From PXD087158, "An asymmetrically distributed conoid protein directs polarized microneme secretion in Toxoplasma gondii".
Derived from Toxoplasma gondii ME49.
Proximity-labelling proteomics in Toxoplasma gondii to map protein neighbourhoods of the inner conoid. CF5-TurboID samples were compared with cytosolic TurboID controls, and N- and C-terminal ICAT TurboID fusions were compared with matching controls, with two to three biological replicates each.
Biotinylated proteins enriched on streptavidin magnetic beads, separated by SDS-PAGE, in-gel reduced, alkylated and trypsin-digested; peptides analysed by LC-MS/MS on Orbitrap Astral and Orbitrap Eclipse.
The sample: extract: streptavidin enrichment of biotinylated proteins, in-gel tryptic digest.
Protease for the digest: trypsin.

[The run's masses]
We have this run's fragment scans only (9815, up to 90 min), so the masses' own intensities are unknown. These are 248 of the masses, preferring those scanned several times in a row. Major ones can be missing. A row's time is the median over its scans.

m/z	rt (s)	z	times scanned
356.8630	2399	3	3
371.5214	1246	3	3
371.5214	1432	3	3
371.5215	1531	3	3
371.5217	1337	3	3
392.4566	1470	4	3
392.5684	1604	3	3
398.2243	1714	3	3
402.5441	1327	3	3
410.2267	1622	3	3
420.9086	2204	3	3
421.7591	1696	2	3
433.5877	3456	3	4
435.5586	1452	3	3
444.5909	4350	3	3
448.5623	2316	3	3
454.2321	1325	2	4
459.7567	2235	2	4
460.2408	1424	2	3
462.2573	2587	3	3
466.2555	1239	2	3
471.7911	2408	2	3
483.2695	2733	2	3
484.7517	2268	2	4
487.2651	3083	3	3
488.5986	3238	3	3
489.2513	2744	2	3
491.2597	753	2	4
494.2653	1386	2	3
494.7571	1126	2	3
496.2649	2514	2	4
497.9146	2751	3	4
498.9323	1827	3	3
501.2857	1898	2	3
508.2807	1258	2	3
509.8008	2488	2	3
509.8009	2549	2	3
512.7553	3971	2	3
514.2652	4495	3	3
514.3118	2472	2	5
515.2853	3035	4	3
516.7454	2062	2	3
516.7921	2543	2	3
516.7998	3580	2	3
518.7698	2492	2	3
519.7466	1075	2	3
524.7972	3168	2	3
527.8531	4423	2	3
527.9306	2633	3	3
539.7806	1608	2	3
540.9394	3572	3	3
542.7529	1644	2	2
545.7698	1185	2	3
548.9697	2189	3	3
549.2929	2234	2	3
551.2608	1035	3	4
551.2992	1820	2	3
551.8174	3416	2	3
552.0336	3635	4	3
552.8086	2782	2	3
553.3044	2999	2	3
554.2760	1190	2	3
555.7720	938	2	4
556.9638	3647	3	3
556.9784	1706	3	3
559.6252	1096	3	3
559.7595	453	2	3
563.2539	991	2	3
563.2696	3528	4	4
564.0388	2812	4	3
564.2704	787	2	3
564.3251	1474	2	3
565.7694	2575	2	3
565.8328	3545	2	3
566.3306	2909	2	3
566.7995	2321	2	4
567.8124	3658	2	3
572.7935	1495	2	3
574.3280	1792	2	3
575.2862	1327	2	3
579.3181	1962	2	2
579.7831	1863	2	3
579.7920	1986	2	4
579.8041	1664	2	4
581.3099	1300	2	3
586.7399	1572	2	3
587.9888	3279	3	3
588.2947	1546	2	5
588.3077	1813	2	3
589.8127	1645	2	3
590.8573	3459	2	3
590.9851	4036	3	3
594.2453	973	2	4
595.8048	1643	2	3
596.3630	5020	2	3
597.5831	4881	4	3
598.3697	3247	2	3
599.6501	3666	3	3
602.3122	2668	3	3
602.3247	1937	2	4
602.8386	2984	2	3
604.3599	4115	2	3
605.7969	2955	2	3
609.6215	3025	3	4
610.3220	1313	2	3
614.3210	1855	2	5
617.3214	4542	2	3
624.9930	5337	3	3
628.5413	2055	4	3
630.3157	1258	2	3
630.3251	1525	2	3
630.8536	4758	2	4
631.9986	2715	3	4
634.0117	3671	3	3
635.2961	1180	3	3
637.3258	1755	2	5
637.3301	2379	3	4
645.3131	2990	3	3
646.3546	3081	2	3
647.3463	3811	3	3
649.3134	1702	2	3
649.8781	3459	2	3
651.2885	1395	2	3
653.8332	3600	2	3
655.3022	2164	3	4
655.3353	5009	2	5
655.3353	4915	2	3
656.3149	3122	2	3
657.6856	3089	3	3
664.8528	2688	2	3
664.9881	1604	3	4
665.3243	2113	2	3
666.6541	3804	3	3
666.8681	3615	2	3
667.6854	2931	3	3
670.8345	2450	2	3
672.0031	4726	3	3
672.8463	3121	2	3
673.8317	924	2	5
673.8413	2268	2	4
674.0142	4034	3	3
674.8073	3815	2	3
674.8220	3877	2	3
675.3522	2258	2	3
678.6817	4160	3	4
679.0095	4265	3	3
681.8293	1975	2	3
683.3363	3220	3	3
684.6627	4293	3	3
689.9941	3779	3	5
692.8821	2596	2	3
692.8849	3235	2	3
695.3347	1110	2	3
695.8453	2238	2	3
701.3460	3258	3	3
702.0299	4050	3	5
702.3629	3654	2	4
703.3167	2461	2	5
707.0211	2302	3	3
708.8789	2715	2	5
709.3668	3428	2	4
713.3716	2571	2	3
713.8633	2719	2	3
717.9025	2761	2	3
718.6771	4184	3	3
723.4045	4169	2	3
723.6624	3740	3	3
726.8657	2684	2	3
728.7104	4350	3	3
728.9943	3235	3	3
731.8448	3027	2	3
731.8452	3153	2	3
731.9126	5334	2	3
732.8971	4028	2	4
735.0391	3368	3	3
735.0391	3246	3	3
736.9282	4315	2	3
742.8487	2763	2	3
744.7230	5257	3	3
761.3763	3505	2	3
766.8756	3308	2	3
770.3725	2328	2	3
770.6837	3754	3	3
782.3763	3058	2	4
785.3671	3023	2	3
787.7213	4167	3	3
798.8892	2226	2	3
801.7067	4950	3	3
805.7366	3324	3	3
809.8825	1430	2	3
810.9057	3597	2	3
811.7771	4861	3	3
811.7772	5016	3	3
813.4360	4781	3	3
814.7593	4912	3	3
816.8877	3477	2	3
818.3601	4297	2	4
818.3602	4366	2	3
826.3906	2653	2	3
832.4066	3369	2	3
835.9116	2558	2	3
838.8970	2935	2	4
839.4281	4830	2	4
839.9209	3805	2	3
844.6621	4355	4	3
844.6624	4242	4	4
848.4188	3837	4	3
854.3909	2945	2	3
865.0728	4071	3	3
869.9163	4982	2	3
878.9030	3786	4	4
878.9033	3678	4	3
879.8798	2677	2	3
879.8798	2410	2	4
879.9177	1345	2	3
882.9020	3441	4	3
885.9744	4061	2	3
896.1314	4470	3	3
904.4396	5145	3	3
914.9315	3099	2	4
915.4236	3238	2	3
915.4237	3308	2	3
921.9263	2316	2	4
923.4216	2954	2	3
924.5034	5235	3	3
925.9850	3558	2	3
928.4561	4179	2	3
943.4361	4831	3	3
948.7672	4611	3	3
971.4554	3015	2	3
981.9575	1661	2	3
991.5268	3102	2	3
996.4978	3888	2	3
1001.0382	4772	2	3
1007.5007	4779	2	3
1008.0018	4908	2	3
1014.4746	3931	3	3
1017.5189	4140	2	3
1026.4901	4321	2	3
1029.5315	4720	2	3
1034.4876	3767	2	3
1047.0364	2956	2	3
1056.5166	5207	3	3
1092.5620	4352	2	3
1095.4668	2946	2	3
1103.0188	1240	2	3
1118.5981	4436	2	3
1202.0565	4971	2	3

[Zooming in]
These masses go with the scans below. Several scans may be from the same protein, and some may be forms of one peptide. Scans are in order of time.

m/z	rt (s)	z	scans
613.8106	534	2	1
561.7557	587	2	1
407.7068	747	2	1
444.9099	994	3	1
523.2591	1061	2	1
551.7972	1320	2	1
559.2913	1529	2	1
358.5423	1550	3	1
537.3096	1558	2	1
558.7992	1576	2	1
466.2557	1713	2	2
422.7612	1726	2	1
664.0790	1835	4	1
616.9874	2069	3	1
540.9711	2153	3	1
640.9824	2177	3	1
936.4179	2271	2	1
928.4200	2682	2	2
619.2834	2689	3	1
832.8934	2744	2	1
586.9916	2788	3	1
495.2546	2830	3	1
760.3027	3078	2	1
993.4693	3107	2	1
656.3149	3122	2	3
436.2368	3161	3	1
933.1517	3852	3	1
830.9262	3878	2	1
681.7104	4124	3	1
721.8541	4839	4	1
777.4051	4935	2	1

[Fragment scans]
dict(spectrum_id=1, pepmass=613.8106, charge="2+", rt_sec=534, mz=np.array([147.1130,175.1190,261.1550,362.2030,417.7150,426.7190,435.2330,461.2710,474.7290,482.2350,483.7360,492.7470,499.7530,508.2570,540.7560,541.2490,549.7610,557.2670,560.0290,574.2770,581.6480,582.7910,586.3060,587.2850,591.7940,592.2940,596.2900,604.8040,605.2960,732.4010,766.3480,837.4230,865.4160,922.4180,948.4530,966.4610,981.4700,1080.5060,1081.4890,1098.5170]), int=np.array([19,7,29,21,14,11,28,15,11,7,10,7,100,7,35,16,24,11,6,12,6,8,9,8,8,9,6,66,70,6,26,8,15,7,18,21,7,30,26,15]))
Ion assignments: 147.11: y1, 261.16: y2, 362.20: y3, 461.27: y4, 732.40: y6, 435.23: y7++, 499.75: y8++, 557.27: y9++, 766.35: b6, 865.42: b7, 966.46: b8, 483.74: b8++, 1080.51: b9, 540.76: b9++, 426.72: y7-NH3++, 981.47: y8-NH3, 948.45: b8-H2O, 474.73: b8-H2O++, 837.42: a7, 604.80: prec-H2O++, 605.30: prec-NH3++
What it could be:
* LDEHRDVTNK [99%]
From: PWI domain-containing protein (TGME49_270770, S8EYE3)

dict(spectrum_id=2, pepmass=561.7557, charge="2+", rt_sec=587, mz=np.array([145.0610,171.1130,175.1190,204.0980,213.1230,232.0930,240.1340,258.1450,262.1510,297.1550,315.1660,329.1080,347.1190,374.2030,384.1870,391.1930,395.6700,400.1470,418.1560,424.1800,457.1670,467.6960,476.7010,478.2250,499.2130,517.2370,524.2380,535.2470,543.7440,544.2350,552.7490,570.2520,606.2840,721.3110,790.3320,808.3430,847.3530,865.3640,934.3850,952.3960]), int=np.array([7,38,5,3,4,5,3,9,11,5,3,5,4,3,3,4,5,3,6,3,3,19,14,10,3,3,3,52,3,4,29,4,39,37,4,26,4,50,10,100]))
Ion assignments: 175.12: y1, 262.15: y2, 391.19: y3, 478.23: y4, 535.25: y5, 606.28: y6, 721.31: y7, 808.34: y8, 865.36: y9, 952.40: y10, 476.70: y10++, 171.11: b2, 258.15: b3, 315.17: b4, 517.24: y5-H2O, 790.33: y8-H2O, 395.67: y8-H2O++, 847.35: y9-H2O, 424.18: y9-H2O++, 934.39: y10-H2O, 467.70: y10-H2O++, 524.24: y11-H2O++, 240.13: b3-H2O, 297.16: b4-H2O, 384.19: b5-H2O, 499.21: b6-H2O, 570.25: b7-H2O, 552.75: prec-H2O++, 145.06: int SG, 232.09: int SGS, 347.12: int SGSD
What it could be:
* GLSGSDAGSESR [99%]
From: PWI domain-containing protein (TGME49_270770, S8EYE3)

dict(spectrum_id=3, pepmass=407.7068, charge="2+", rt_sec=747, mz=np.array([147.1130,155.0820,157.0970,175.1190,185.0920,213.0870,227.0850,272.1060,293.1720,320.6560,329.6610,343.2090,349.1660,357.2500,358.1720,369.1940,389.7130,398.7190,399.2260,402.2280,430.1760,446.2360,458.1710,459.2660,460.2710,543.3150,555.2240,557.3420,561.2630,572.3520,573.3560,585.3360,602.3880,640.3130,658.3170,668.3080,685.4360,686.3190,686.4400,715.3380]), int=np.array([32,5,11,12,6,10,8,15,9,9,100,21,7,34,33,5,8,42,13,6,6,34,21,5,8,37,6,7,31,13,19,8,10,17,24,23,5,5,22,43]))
Ion assignments: 175.12: y1, 446.24: y4, 561.26: y5, 658.32: y6, 329.66: y6++, 715.34: y7, 358.17: y7++, 157.10: b2, 320.66: y6-H2O++, 349.17: y7-H2O++, 155.08: int GP, 185.09: int PD-CO, 213.09: int PD
What it could be:
* VGPDGVDR [99%]
From: PWI domain-containing protein (TGME49_270770, S8EYE3)

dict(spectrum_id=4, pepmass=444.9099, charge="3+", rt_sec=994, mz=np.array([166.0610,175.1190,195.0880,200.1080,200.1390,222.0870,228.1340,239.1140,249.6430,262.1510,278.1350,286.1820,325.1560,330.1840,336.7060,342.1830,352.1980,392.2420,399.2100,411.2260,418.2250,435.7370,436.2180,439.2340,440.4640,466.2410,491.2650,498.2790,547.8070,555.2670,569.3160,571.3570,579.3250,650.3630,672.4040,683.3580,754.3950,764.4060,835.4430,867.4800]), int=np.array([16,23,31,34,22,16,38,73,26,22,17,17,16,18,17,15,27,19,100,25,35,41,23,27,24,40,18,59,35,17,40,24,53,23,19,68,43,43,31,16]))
Ion assignments: 175.12: y1, 262.15: y2, 399.21: y3, 200.11: y3++, 498.28: y4, 249.64: y4++, 569.32: y5, 683.36: y6, 342.18: y6++, 754.40: y7, 867.48: y8, 491.27: y9++, 547.81: y10++, 411.23: y11+++, 239.11: b2, 352.20: b3, 466.24: b4, 579.33: b5, 650.36: b6, 764.41: b7, 835.44: b8, 418.23: b8++, 439.23: prec-NH3+++, 200.14: int IN-CO, 228.13: int IN
What it could be:
* THINLANAVHSR [99%]
From: Kinesin heavy chain, putative (TGME49_273560, A0A125YU28)

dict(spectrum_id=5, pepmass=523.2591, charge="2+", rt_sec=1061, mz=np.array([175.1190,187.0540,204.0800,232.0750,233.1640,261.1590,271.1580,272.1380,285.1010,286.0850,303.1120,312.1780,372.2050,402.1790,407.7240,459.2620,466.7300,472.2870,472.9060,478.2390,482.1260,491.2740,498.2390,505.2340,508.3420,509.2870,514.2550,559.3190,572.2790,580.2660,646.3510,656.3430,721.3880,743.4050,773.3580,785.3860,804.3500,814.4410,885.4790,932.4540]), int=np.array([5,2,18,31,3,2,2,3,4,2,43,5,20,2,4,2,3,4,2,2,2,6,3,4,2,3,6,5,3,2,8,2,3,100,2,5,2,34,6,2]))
Ion assignments: 175.12: y1, 472.29: y4, 559.32: y5, 646.35: y6, 743.41: y7, 372.21: y7++, 814.44: y8, 407.72: y8++, 885.48: y9, 232.08: b2, 303.11: b3, 271.16: y5-H2O++, 285.10: b3-H2O, 204.08: a2, 514.26: prec-H2O++
What it could be:
* C[+57.0215]AAPSSPSLR [99%]
From: PWI domain-containing protein (TGME49_270770, S8EYE3)

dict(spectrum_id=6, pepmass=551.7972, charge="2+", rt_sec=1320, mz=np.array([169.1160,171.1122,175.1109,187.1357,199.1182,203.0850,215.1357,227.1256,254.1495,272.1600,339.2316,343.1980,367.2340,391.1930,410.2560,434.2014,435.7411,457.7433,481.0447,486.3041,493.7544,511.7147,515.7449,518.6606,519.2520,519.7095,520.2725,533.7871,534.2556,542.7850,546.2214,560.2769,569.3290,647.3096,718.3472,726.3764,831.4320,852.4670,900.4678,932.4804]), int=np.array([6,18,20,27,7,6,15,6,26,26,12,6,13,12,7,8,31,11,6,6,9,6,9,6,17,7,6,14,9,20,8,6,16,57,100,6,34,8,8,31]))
Ion assignments: 391.19: y3, 519.25: y4, 647.31: y5, 718.35: y6, 831.43: y7, 932.48: y8, 171.11: b2, 272.16: b3, 254.15: b3-H2O, 367.23: b4-H2O, 542.79: prec-H2O++
What it could be:
* GLTLAQQTDR [99%]
From: Transmembrane protein (TGME49_310370, S8EYI6)

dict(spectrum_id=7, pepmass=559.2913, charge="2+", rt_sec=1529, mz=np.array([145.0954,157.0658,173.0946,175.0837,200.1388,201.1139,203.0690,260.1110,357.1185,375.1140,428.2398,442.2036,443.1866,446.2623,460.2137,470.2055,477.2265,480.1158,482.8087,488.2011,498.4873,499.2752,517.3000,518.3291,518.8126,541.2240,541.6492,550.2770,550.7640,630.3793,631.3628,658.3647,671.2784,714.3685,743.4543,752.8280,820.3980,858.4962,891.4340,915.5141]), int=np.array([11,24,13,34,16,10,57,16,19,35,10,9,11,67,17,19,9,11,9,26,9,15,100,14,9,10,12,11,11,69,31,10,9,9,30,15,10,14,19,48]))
Ion assignments: 446.26: y4, 517.30: y5, 630.38: y6, 743.45: y7, 858.50: y8, 915.51: y9, 203.07: b2, 375.11: b4, 488.20: b5, 550.28: prec-H2O++
What it could be:
* SDGDLIAPTTK [99%]
From: Aspartic protease 1 (ASP1, Q6PTV2)

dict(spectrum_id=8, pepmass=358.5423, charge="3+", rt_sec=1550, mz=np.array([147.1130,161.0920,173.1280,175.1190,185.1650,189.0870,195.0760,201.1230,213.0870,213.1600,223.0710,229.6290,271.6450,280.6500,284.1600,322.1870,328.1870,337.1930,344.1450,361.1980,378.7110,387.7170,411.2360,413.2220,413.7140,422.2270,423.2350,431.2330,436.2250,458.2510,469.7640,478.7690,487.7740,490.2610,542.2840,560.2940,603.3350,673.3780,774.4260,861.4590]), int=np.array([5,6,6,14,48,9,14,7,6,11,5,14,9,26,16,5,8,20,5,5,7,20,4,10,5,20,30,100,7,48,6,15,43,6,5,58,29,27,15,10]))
Ion assignments: 175.12: y1, 322.19: y2, 423.24: y3, 560.29: y4, 280.65: y4++, 673.38: y5, 337.19: y5++, 774.43: y6, 387.72: y6++, 861.46: y7, 431.23: y7++, 487.77: y8++, 213.16: b2, 542.28: y4-H2O, 271.65: y4-H2O++, 328.19: y5-H2O++, 378.71: y6-H2O++, 422.23: y7-H2O++, 478.77: y8-H2O++, 185.17: a2, 161.09: int ST-CO, 173.13: int LS-CO, 189.09: int ST, 201.12: int LS
What it could be:
* VLSTLHTFR [99%]
From: PWI domain-containing protein (TGME49_270770, S8EYE3)

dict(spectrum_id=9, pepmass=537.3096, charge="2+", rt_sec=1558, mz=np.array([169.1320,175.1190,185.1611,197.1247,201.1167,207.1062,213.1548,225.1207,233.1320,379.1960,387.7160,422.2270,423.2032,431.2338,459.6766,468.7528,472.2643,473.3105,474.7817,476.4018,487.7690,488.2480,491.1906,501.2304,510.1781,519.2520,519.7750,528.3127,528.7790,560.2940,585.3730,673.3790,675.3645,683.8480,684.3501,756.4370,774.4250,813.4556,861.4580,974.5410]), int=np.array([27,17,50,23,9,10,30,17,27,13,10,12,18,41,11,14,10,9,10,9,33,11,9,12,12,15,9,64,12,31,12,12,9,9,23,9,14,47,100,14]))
The same neutral mass as scan 8, at another charge and at about the same time. Recurring here: scan 8's y1, y4, y5, y6, y6++, y7 and y7++.
Ion assignments: 175.12: y1, 560.29: y4, 673.38: y5, 774.43: y6, 387.72: y6++, 861.46: y7, 431.23: y7++, 974.54: y8, 422.23: y7-H2O++
What it could be:
* VLSTLHTFR [99%]
From: PWI domain-containing protein (TGME49_270770, S8EYE3)

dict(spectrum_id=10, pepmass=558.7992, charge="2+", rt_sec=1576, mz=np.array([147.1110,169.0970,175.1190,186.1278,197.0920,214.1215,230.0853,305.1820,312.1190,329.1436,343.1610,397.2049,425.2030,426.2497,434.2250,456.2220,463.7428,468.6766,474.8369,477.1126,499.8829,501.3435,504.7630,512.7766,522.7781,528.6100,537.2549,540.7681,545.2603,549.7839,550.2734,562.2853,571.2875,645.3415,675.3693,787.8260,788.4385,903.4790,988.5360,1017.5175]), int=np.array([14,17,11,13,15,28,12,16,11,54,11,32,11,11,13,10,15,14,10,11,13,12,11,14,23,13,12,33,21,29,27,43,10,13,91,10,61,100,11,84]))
Ion assignments: 147.11: y1, 305.18: y3, 434.23: y4, 562.29: y5, 675.37: y6, 788.44: y7, 903.48: y8, 1017.52: y9, 214.12: b2, 329.14: b3, 545.26: y5-NH3, 197.09: b2-NH3, 312.12: b3-NH3, 425.20: b4-NH3, 549.78: prec-H2O++, 343.16: int NDL
What it could be:
* VNDLLQESAK [99%]
From: Kinesin heavy chain, putative (TGME49_273560, A0A125YU28)

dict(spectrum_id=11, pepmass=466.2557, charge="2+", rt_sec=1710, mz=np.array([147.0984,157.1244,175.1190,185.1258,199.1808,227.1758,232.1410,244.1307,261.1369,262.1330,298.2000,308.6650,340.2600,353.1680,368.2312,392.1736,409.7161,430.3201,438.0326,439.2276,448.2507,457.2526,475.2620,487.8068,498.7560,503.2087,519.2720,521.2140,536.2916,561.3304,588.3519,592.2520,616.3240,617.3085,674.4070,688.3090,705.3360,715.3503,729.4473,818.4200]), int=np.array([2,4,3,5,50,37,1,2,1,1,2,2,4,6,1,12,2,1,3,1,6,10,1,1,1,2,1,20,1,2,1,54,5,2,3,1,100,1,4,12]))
Ion assignments: 175.12: y1, 232.14: y2, 392.17: y3, 521.21: y4, 592.25: y5, 705.34: y6, 353.17: y6++, 818.42: y7, 409.72: y7++, 227.18: b2, 340.26: b3, 503.21: y4-H2O, 688.31: y6-NH3, 199.18: a2, 457.25: prec-H2O++
What it could be:
* LLLAEC[+57.0215]GR [99%]
From: PWI domain-containing protein (TGME49_270770, S8EYE3)

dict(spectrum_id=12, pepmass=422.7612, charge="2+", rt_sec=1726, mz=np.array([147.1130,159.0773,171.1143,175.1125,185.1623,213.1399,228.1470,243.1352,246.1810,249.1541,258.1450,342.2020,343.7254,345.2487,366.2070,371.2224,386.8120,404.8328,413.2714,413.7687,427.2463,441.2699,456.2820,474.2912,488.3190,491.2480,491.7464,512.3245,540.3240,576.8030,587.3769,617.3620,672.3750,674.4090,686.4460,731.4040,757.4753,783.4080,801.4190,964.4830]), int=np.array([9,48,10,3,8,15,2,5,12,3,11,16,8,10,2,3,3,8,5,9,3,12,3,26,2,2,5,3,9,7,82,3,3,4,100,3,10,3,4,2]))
Ion assignments: 147.11: y1, 246.18: y2, 345.25: y3, 474.29: y4, 587.38: y5, 686.45: y6, 343.73: y6++, 757.48: y7, 159.08: b2, 258.15: b3, 456.28: y4-H2O, 171.11: int AV, 243.14: int LE, 342.20: int VLE, 441.27: int VLEV
What it could be:
* SAVLEVVK [99%]
From: PWI domain-containing protein (TGME49_270770, S8EYE3)

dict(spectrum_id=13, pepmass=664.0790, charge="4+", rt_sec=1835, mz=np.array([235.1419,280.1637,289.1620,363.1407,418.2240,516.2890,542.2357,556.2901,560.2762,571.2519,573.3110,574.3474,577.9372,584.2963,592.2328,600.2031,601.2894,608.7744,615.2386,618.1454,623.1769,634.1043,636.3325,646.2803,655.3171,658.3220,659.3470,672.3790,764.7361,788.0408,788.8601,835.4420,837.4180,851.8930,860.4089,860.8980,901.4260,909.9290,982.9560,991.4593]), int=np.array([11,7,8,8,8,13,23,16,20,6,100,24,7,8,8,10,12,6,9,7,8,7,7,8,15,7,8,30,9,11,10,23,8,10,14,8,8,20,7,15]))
Ion assignments: 289.16: y2, 516.29: y4, 573.31: y5, 672.38: y6, 835.44: y7, 418.22: y7++, 909.93: b18++, 991.46: b19++, 901.43: b18-NH3++, 982.96: b19-NH3++
What it could be:
* GSM[+15.9949]AANEKADESSKPVTVYVGNINR [90%]
From: PWI domain-containing protein (TGME49_270770, S8EYE3)

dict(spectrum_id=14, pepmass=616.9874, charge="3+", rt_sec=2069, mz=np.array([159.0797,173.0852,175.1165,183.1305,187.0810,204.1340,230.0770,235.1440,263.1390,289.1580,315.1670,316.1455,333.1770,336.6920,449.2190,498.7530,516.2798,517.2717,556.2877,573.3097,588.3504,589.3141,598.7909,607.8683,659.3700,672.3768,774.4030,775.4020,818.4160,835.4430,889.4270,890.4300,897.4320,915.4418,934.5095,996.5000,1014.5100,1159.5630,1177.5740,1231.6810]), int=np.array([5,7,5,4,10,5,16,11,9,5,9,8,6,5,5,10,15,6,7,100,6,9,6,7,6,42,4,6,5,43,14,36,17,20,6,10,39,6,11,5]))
Relative to scan 13, the neutral mass is about 804.35 Da lighter. The peaks in common include that scan's y2, y5, y6 and y7.
Ion assignments: 175.12: y1, 289.16: y2, 573.31: y5, 672.38: y6, 336.69: y6++, 835.44: y7, 934.51: y8, 1231.68: y11, 915.44: b9, 1014.51: b10, 1177.57: b11, 556.29: y5-NH3, 818.42: y7-NH3, 897.43: b9-H2O, 449.22: b9-H2O++, 996.50: b10-H2O, 498.75: b10-H2O++, 1159.56: b11-H2O, 235.14: int VY-CO, 263.14: int VY
What it could be:
* ADESSKPVTVYVGNINR [99%]
From: PWI domain-containing protein (TGME49_270770, S8EYE3)
Probably mixed in: DGGIDDAAAIEGK [z=2] - 204.13: y2, 230.08: b3, 333.18: y3, 659.37: y7, 774.40: y8, 889.43: y9

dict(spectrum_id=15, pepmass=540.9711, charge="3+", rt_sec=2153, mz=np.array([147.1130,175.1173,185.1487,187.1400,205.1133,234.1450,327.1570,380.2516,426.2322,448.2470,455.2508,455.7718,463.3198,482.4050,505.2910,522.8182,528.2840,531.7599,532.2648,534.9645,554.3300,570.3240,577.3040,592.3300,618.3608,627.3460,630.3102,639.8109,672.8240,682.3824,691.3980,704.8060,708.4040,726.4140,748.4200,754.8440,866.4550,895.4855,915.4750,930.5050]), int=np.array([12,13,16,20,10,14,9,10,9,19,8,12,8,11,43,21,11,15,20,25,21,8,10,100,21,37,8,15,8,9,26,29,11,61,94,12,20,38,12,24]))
Ion assignments: 147.11: y1, 234.15: y2, 592.33: y6, 691.40: y7, 748.42: y8, 895.49: y9, 448.25: y9++, 570.32: b6, 627.35: b7, 726.41: b8, 930.51: b10, 708.40: b8-H2O, 534.96: prec-H2O+++, 426.23: int PTAGV
What it could be:
* ATKPTAGVFGVSGTLSK [99%]
From: Kinesin heavy chain, putative (TGME49_273560, A0A125YU28)

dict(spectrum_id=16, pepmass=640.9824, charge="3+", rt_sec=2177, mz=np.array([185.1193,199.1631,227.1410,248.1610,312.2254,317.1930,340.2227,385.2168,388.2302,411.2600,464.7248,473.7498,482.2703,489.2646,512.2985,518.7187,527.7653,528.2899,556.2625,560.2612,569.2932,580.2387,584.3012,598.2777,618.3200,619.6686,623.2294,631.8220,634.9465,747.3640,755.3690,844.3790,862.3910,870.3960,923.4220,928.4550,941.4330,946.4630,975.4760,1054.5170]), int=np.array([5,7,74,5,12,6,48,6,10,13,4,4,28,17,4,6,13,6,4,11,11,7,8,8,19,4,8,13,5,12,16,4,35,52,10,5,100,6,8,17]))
Ion assignments: 317.19: y3, 388.23: y4, 618.32: y6, 747.36: y7, 862.39: y8, 975.48: y9, 946.46: b8, 844.38: y8-H2O, 598.28: b5-NH3, 928.46: b8-H2O, 464.72: b8-H2O++
What it could be:
* QKEQTPSFLDEETAAAR [90%]
From: PWI domain-containing protein (TGME49_270770, S8EYE3)

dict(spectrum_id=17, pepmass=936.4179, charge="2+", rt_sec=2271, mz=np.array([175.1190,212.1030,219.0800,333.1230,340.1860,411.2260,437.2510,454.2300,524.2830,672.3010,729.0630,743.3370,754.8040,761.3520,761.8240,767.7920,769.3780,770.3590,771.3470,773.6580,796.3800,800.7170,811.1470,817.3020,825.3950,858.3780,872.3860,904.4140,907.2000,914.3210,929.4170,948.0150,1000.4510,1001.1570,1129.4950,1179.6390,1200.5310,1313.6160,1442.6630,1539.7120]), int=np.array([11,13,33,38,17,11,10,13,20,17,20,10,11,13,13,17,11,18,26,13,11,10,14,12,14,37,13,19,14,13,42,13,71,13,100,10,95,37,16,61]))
Ion assignments: 175.12: y1, 437.25: y3, 524.28: y4, 771.35: y6, 858.38: y7, 929.42: y8, 1000.45: y9, 1129.50: y10, 1200.53: y11, 1313.62: y12, 1442.66: y13, 1539.71: y14, 770.36: y14++, 219.08: b2, 333.12: b3, 672.30: b6, 743.34: b7, 872.39: b8, 761.35: y14-H2O++, 904.41: prec-CH4SO++, 212.10: int NP, 340.19: int PEL, 411.23: int PELA, 454.23: int NPEL
What it could be:
* AM[+15.9949]NPELAEAASSC[+57.0215]SVYR [99%]
From: PWI domain-containing protein (TGME49_270770, S8EYE3)

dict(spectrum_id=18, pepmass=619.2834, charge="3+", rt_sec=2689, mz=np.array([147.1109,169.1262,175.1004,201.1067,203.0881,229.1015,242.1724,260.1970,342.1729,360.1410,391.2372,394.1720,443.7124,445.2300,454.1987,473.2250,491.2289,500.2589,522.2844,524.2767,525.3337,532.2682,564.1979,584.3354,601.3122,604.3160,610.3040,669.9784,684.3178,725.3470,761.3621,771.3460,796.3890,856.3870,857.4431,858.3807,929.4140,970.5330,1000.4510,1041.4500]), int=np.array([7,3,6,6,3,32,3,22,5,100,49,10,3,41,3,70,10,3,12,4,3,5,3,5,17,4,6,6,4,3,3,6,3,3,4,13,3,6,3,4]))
Relative to scan 17, this peptide measures about 15.99 Da lighter. Recurring here: that scan's y4, y6, y7, y8 and y9. Moved by the same mass: that scan's b2 to 203.09, b8 to 856.39.
Ion assignments: 524.28: y4, 684.32: y5, 771.35: y6, 858.38: y7, 929.41: y8, 1000.45: y9, 203.09: b2, 856.39: b8, 761.36: y14-H2O++
What it could be:
* AMNPELAEAASSC[+57.0215]SVYR [90%]
From: PWI domain-containing protein (TGME49_270770, S8EYE3)

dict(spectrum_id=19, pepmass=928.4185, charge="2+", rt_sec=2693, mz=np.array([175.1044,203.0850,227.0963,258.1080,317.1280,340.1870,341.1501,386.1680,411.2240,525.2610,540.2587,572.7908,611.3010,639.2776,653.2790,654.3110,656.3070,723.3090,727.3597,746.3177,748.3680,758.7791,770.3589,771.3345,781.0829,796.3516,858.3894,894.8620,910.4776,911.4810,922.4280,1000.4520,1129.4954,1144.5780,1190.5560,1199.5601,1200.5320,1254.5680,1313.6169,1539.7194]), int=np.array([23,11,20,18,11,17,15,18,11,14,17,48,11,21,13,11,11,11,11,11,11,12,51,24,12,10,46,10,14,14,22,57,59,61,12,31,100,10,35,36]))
Relative to scan 17, the neutral mass is about 16.00 Da lighter. Shared peaks include scan 17's y9, y10, y11, y12, y14 and y14++. Shifted by that mass: scan 17's b2 to 203.09, b3 to 317.13, b6 to 656.31.
Ion assignments: 1000.45: y9, 1129.50: y10, 1200.53: y11, 1313.62: y12, 1539.72: y14, 770.36: y14++, 203.09: b2, 317.13: b3, 656.31: b6, 639.28: b6-NH3, 340.19: int PEL, 411.22: int PELA, 611.30: int PELAEA
What it could be:
* AMNPELAEAASSC[+57.0215]SVYR [99%]
From: PWI domain-containing protein (TGME49_270770, S8EYE3)

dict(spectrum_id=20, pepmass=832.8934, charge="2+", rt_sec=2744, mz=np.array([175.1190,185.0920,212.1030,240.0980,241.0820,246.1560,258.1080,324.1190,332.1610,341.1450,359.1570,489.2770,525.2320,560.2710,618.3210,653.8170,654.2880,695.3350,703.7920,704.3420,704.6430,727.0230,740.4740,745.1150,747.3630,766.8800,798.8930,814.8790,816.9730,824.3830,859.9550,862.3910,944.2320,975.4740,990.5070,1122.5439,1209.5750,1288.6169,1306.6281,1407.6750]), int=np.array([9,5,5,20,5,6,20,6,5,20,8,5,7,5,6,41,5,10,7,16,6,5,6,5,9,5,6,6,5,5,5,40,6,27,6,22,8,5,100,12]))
Compared with scan 16, this peptide measures about 256.15 Da lighter. Shared peaks include scan 16's y6, y7, y8 and y9.
Ion assignments: 175.12: y1, 246.16: y2, 489.28: y5, 618.32: y6, 747.36: y7, 862.39: y8, 975.47: y9, 1122.54: y10, 1209.58: y11, 1306.63: y12, 653.82: y12++, 1407.68: y13, 704.34: y13++, 258.11: b2, 359.16: b3, 1288.62: y12-H2O, 695.34: y13-H2O++, 240.10: b2-H2O, 241.08: b2-NH3, 341.15: b3-H2O, 525.23: b5-H2O, 824.38: prec-NH3++, 185.09: int PS, 332.16: int PSF, 560.27: int PSFLD
What it could be:
* EQTPSFLDEETAAAR [99%]
From: PWI domain-containing protein (TGME49_270770, S8EYE3)

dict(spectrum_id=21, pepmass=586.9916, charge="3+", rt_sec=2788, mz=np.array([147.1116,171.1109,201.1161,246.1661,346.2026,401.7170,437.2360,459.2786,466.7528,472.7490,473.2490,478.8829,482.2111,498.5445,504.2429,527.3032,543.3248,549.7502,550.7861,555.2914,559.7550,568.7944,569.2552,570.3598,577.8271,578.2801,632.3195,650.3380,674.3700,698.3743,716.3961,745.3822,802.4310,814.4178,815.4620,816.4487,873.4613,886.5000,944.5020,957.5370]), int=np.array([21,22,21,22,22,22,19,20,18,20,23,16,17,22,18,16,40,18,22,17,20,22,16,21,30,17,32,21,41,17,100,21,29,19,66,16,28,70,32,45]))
Ion assignments: 147.11: y1, 716.40: y6, 815.46: y7, 886.50: y8, 957.54: y9, 171.11: b2, 543.32: b5, 674.37: b6, 802.43: b7, 401.72: b7++, 873.46: b8, 437.24: b8++, 944.50: b9, 472.75: b9++, 698.37: y6-H2O, 473.25: b9++ iso1
What it could be:
* GLKPFMQAAVEQNVVK [99%]
From: Aspartic protease 1 (ASP1, Q6PTV2)

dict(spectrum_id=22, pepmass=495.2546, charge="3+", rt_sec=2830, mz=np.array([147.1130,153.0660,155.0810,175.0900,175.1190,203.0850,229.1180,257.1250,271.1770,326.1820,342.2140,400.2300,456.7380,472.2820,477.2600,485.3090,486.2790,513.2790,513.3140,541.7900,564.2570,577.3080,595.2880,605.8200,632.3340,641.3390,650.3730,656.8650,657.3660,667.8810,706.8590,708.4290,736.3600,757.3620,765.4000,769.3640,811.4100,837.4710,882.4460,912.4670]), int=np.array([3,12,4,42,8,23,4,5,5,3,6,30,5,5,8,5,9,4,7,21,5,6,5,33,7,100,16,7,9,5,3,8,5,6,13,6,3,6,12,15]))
Ion assignments: 175.12: y1, 400.23: y3, 513.31: y4, 650.37: y5, 765.40: y6, 912.47: y7, 456.74: y7++, 513.28: y8++, 541.79: y9++, 577.31: y10++, 605.82: y11++, 641.34: y12++, 706.86: y13++, 203.09: b2, 632.33: y12-H2O++, 175.09: a2, 257.13: int AGAG
What it could be:
* AMAGAGLFDHLPQR [99%]
From: Kinesin heavy chain, putative (TGME49_273560, A0A125YU28)

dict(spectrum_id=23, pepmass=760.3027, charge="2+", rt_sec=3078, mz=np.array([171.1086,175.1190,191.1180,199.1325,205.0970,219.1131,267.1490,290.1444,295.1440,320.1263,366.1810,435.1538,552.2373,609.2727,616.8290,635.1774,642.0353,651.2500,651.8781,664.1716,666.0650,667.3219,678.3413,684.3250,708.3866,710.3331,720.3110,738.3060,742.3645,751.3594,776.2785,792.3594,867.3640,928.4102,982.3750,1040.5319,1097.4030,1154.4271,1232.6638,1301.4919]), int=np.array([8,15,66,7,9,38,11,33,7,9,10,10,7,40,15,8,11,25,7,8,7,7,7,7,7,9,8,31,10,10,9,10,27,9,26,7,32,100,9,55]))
Ion assignments: 175.12: y1, 290.14: y2, 552.24: y4, 738.31: y6, 982.38: y8, 1097.40: y9, 1154.43: y10, 1301.49: y11, 651.25: y11++, 219.11: b2, 366.18: b3, 191.12: a2, 205.10: int FG, 267.15: int FF-CO, 295.14: int FF, 320.13: int FGD, 435.15: int FGDD
What it could be:
* AFFGDDEEGFDDR [99%]
From: PWI domain-containing protein (TGME49_270770, S8EYE3)

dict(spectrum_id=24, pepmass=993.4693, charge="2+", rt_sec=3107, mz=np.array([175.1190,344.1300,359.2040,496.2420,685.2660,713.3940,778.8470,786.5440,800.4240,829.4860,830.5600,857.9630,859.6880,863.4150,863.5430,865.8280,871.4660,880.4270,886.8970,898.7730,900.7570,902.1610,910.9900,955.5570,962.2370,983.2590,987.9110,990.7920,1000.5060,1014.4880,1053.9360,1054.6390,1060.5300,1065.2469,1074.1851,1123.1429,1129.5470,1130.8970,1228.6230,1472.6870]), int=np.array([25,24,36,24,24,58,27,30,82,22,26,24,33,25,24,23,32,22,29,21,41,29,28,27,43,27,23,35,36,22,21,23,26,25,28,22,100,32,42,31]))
Ion assignments: 175.12: y1, 359.20: y3, 713.39: y7, 800.42: y8, 871.47: y9, 1000.51: y10, 1129.55: y11, 1228.62: y12, 1472.69: y14, 496.24: b5-H2O
What it could be:
* IADDVDEVEEASPLGSPSR [99%]
From: Kinesin heavy chain, putative (TGME49_273560, A0A125YU28)

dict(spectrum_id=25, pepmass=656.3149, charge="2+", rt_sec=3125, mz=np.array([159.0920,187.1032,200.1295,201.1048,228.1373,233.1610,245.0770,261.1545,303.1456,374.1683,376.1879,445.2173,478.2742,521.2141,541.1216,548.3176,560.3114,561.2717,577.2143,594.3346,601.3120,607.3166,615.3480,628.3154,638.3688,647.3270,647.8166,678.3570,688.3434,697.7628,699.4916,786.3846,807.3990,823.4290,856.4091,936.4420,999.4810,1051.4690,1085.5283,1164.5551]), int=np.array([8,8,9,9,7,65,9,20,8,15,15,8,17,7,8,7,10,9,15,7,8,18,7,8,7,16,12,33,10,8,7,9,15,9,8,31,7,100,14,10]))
Ion assignments: 478.27: y4, 607.32: y5, 678.36: y6, 807.40: y7, 936.44: y8, 1051.47: y9, 1164.56: y10, 376.19: b3, 245.08: int DE
What it could be:
* FLDEEAEGFVR [99%]
From: PWI domain-containing protein (TGME49_270770, S8EYE3)

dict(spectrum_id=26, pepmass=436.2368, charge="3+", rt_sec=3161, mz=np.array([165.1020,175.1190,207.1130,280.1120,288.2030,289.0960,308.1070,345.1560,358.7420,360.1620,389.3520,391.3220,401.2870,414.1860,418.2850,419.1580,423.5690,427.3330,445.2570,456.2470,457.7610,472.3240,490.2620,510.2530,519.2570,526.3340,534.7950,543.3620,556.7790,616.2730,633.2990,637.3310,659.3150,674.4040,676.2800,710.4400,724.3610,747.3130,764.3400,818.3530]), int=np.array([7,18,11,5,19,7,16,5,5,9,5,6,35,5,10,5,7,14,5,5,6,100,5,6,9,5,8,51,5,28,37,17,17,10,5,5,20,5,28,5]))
Ion assignments: 175.12: y1, 288.20: y2, 401.29: y3, 472.32: y4, 543.36: y5, 674.40: y6, 519.26: b5, 633.30: b6, 764.34: b7, 510.25: b10++, 526.33: y5-NH3, 616.27: b6-NH3, 747.31: b7-NH3, 818.35: b8-NH3
What it could be:
* DKGFANMAALIR [99%]
From: Kinesin heavy chain, putative (TGME49_273560, A0A125YU28)

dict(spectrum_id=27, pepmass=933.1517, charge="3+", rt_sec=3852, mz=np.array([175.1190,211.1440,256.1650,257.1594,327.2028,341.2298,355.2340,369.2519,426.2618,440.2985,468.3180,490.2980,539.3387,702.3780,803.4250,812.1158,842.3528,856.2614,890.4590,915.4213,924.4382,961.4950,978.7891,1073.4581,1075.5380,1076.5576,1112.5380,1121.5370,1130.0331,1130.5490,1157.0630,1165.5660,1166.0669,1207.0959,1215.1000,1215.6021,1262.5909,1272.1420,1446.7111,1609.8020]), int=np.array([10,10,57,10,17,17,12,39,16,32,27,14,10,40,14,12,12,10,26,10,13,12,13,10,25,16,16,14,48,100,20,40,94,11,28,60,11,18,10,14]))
Ion assignments: 175.12: y1, 490.30: y4, 702.38: y6, 803.43: y7, 890.46: y8, 961.50: y9, 1075.54: y10, 1446.71: y13, 1165.57: y21++, 1215.10: y22++, 256.17: b3, 369.25: b4, 468.32: b5, 1121.54: y20-NH3++, 1157.06: y21-NH3++, 1166.07: y21++ iso1, 1215.60: y22++ iso1
What it could be:
* AALLVAPQSLSHYEEINASTPDTTLR [99%]
From: Kinesin heavy chain, putative (TGME49_273560, A0A125YU28)

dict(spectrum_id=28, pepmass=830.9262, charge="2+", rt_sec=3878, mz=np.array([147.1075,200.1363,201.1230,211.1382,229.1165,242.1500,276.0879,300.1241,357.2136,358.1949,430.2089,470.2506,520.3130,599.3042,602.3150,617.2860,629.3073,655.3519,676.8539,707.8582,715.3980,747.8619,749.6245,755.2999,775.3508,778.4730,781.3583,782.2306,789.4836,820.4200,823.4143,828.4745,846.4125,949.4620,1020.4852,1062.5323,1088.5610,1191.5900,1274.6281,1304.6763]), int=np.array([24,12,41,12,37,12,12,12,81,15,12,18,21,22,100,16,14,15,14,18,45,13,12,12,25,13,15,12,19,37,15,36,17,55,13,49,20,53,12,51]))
Ion assignments: 520.31: y4, 820.42: y7, 949.46: y8, 1191.59: y10, 1304.68: y11, 229.12: b2, 599.30: b5, 707.86: y12-H2O++, 823.41: b7-H2O, 201.12: a2
What it could be:
* DLQLEIEGQDYPIK [99%]
From: Aspartic protease 1 (ASP1, Q6PTV2)

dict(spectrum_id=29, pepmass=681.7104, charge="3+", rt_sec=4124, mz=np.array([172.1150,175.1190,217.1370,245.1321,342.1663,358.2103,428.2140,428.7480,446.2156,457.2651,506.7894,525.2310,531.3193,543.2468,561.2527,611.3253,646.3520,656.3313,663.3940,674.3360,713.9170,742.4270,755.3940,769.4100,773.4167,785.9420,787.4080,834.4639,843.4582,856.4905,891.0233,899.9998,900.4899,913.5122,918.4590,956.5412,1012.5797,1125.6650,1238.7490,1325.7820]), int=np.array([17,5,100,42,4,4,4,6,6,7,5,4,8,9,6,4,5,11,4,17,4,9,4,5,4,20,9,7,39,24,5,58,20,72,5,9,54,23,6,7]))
Ion assignments: 175.12: y1, 646.35: y5, 856.49: y7, 428.75: y7++, 913.51: y8, 1012.58: y9, 506.79: y9++, 1125.67: y10, 1238.75: y11, 1325.78: y12, 663.39: y12++, 713.92: y13++, 742.43: y14++, 785.94: y15++, 843.46: y16++, 900.00: y17++, 956.54: y18++, 245.13: b2, 918.46: b9, 217.14: a2
What it could be:
* MIIDSGTSLIVGPLDEVKR [99%]
From: Aspartic protease 1 (ASP1, Q6PTV2)

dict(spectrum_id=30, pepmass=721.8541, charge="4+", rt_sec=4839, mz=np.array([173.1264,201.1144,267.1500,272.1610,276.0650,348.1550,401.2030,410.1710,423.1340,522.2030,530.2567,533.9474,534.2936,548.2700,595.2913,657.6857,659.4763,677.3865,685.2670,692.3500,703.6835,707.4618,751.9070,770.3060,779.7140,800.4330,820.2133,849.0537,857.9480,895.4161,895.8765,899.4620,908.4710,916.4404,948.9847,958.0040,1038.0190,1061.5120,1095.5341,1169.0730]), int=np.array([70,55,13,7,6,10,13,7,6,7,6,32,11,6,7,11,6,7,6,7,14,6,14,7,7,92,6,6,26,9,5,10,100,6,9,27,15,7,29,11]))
Ion assignments: 1061.51: y8, 751.91: y12++, 800.43: y13++, 857.95: y14++, 908.47: y15++, 958.00: y16++, 1038.02: y17++, 692.35: y17+++, 1095.53: y18++, 1169.07: y19++, 779.71: y19+++, 272.16: b3, 401.20: b4, 548.27: b5, 899.46: y15-H2O++, 530.26: b5-H2O, 173.13: a2, 276.07: int DC[+57.0215], 348.16: int AEF, 410.17: int FFD, 423.13: int FDC[+57.0215], 522.20: int FDC[+57.0215]V
What it could be:
* SLAEFFDC[+57.0215]VTDPSLLKEEEEELKR [99%]
From: Kinesin heavy chain, putative (TGME49_273560, A0A125YU28)

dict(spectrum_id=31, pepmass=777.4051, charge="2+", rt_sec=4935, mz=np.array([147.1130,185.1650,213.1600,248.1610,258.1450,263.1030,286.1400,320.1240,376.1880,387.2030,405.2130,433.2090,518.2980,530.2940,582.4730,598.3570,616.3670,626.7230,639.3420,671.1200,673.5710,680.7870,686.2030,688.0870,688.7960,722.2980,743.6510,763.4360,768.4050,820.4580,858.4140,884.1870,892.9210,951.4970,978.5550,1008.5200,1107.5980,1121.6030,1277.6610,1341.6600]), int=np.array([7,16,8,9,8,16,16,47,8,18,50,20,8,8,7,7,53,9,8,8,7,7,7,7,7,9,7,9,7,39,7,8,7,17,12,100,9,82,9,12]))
Ion assignments: 147.11: y1, 248.16: y2, 616.37: y6, 763.44: y7, 820.46: y8, 951.50: y9, 1008.52: y10, 1121.60: y11, 263.10: b2, 320.12: b3, 433.21: b4, 598.36: y6-H2O, 405.21: a4, 768.41: prec-H2O++, 286.14: int DGI
What it could be:
* FDGILGMGFPSLATK [99%]
From: Aspartic protease 1 (ASP1, Q6PTV2)

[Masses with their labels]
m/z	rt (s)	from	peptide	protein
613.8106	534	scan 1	LDEHRDVTNK	PWI domain-containing protein (S8EYE3)
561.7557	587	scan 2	GLSGSDAGSESR	PWI domain-containing protein (S8EYE3)
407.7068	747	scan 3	VGPDGVDR	PWI domain-containing protein (S8EYE3)
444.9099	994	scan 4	THINLANAVHSR	Kinesin heavy chain, putative (A0A125YU28)
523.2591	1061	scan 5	C[+57.0215]AAPSSPSLR	PWI domain-containing protein (S8EYE3)
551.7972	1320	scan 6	GLTLAQQTDR	Transmembrane protein (S8EYI6)
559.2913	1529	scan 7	SDGDLIAPTTK	ASP1
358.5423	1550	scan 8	VLSTLHTFR	PWI domain-containing protein (S8EYE3)
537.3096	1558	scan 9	VLSTLHTFR	PWI domain-containing protein (S8EYE3)
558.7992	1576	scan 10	VNDLLQESAK	Kinesin heavy chain, putative (A0A125YU28)
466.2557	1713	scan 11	LLLAEC[+57.0215]GR	PWI domain-containing protein (S8EYE3)
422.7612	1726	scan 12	SAVLEVVK	PWI domain-containing protein (S8EYE3)
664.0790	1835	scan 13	GSM[+15.9949]AANEKADESSKPVTVYVGNINR	PWI domain-containing protein (S8EYE3)
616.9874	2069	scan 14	ADESSKPVTVYVGNINR	PWI domain-containing protein (S8EYE3)
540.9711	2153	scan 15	ATKPTAGVFGVSGTLSK	Kinesin heavy chain, putative (A0A125YU28)
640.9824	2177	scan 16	QKEQTPSFLDEETAAAR	PWI domain-containing protein (S8EYE3)
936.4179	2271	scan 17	AM[+15.9949]NPELAEAASSC[+57.0215]SVYR	PWI domain-containing protein (S8EYE3)
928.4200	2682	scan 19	AMNPELAEAASSC[+57.0215]SVYR	PWI domain-containing protein (S8EYE3)
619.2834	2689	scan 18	AMNPELAEAASSC[+57.0215]SVYR	PWI domain-containing protein (S8EYE3)
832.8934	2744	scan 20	EQTPSFLDEETAAAR	PWI domain-containing protein (S8EYE3)
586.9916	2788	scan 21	GLKPFMQAAVEQNVVK	ASP1
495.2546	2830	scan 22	AMAGAGLFDHLPQR	Kinesin heavy chain, putative (A0A125YU28)
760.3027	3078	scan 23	AFFGDDEEGFDDR	PWI domain-containing protein (S8EYE3)
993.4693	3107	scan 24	IADDVDEVEEASPLGSPSR	Kinesin heavy chain, putative (A0A125YU28)
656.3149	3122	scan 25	FLDEEAEGFVR	PWI domain-containing protein (S8EYE3)
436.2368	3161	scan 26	DKGFANMAALIR	Kinesin heavy chain, putative (A0A125YU28)
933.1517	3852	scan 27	AALLVAPQSLSHYEEINASTPDTTLR	Kinesin heavy chain, putative (A0A125YU28)
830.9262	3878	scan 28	DLQLEIEGQDYPIK	ASP1
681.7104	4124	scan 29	MIIDSGTSLIVGPLDEVKR	ASP1
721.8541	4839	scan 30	SLAEFFDC[+57.0215]VTDPSLLKEEEEELKR	Kinesin heavy chain, putative (A0A125YU28)
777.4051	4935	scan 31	FDGILGMGFPSLATK	ASP1

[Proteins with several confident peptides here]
- Scans 1, 2, 3, 5, 8, 9, 11, 12, 13, 14, 16, 17, 18, 19, 20, 23 and 25: 14 peptides of PWI domain-containing protein (TGME49_270770, S8EYE3). These scans cover residues 97-121, 130-137, 203-211, 231-238, 280-291, 377-401, 555-564, 571-587, 627-639, 648-657 and 751-761 of its 779 residues.
- Scans 4, 10, 15, 22, 24, 26, 27 and 30: 8 peptides of Kinesin heavy chain, putative (TGME49_273560, A0A125YU28). These scans cover residues 169-192, 231-240, 472-485, 517-533, 745-763, 1289-1314, 1367-1378 and 1624-1635 of its 1641 residues.
- Scans 7, 21, 28, 29 and 31: 5 peptides of Aspartic protease 1 (ASP1, Q6PTV2). These scans cover residues 380-410, 462-491 and 521-534 of its 620 residues.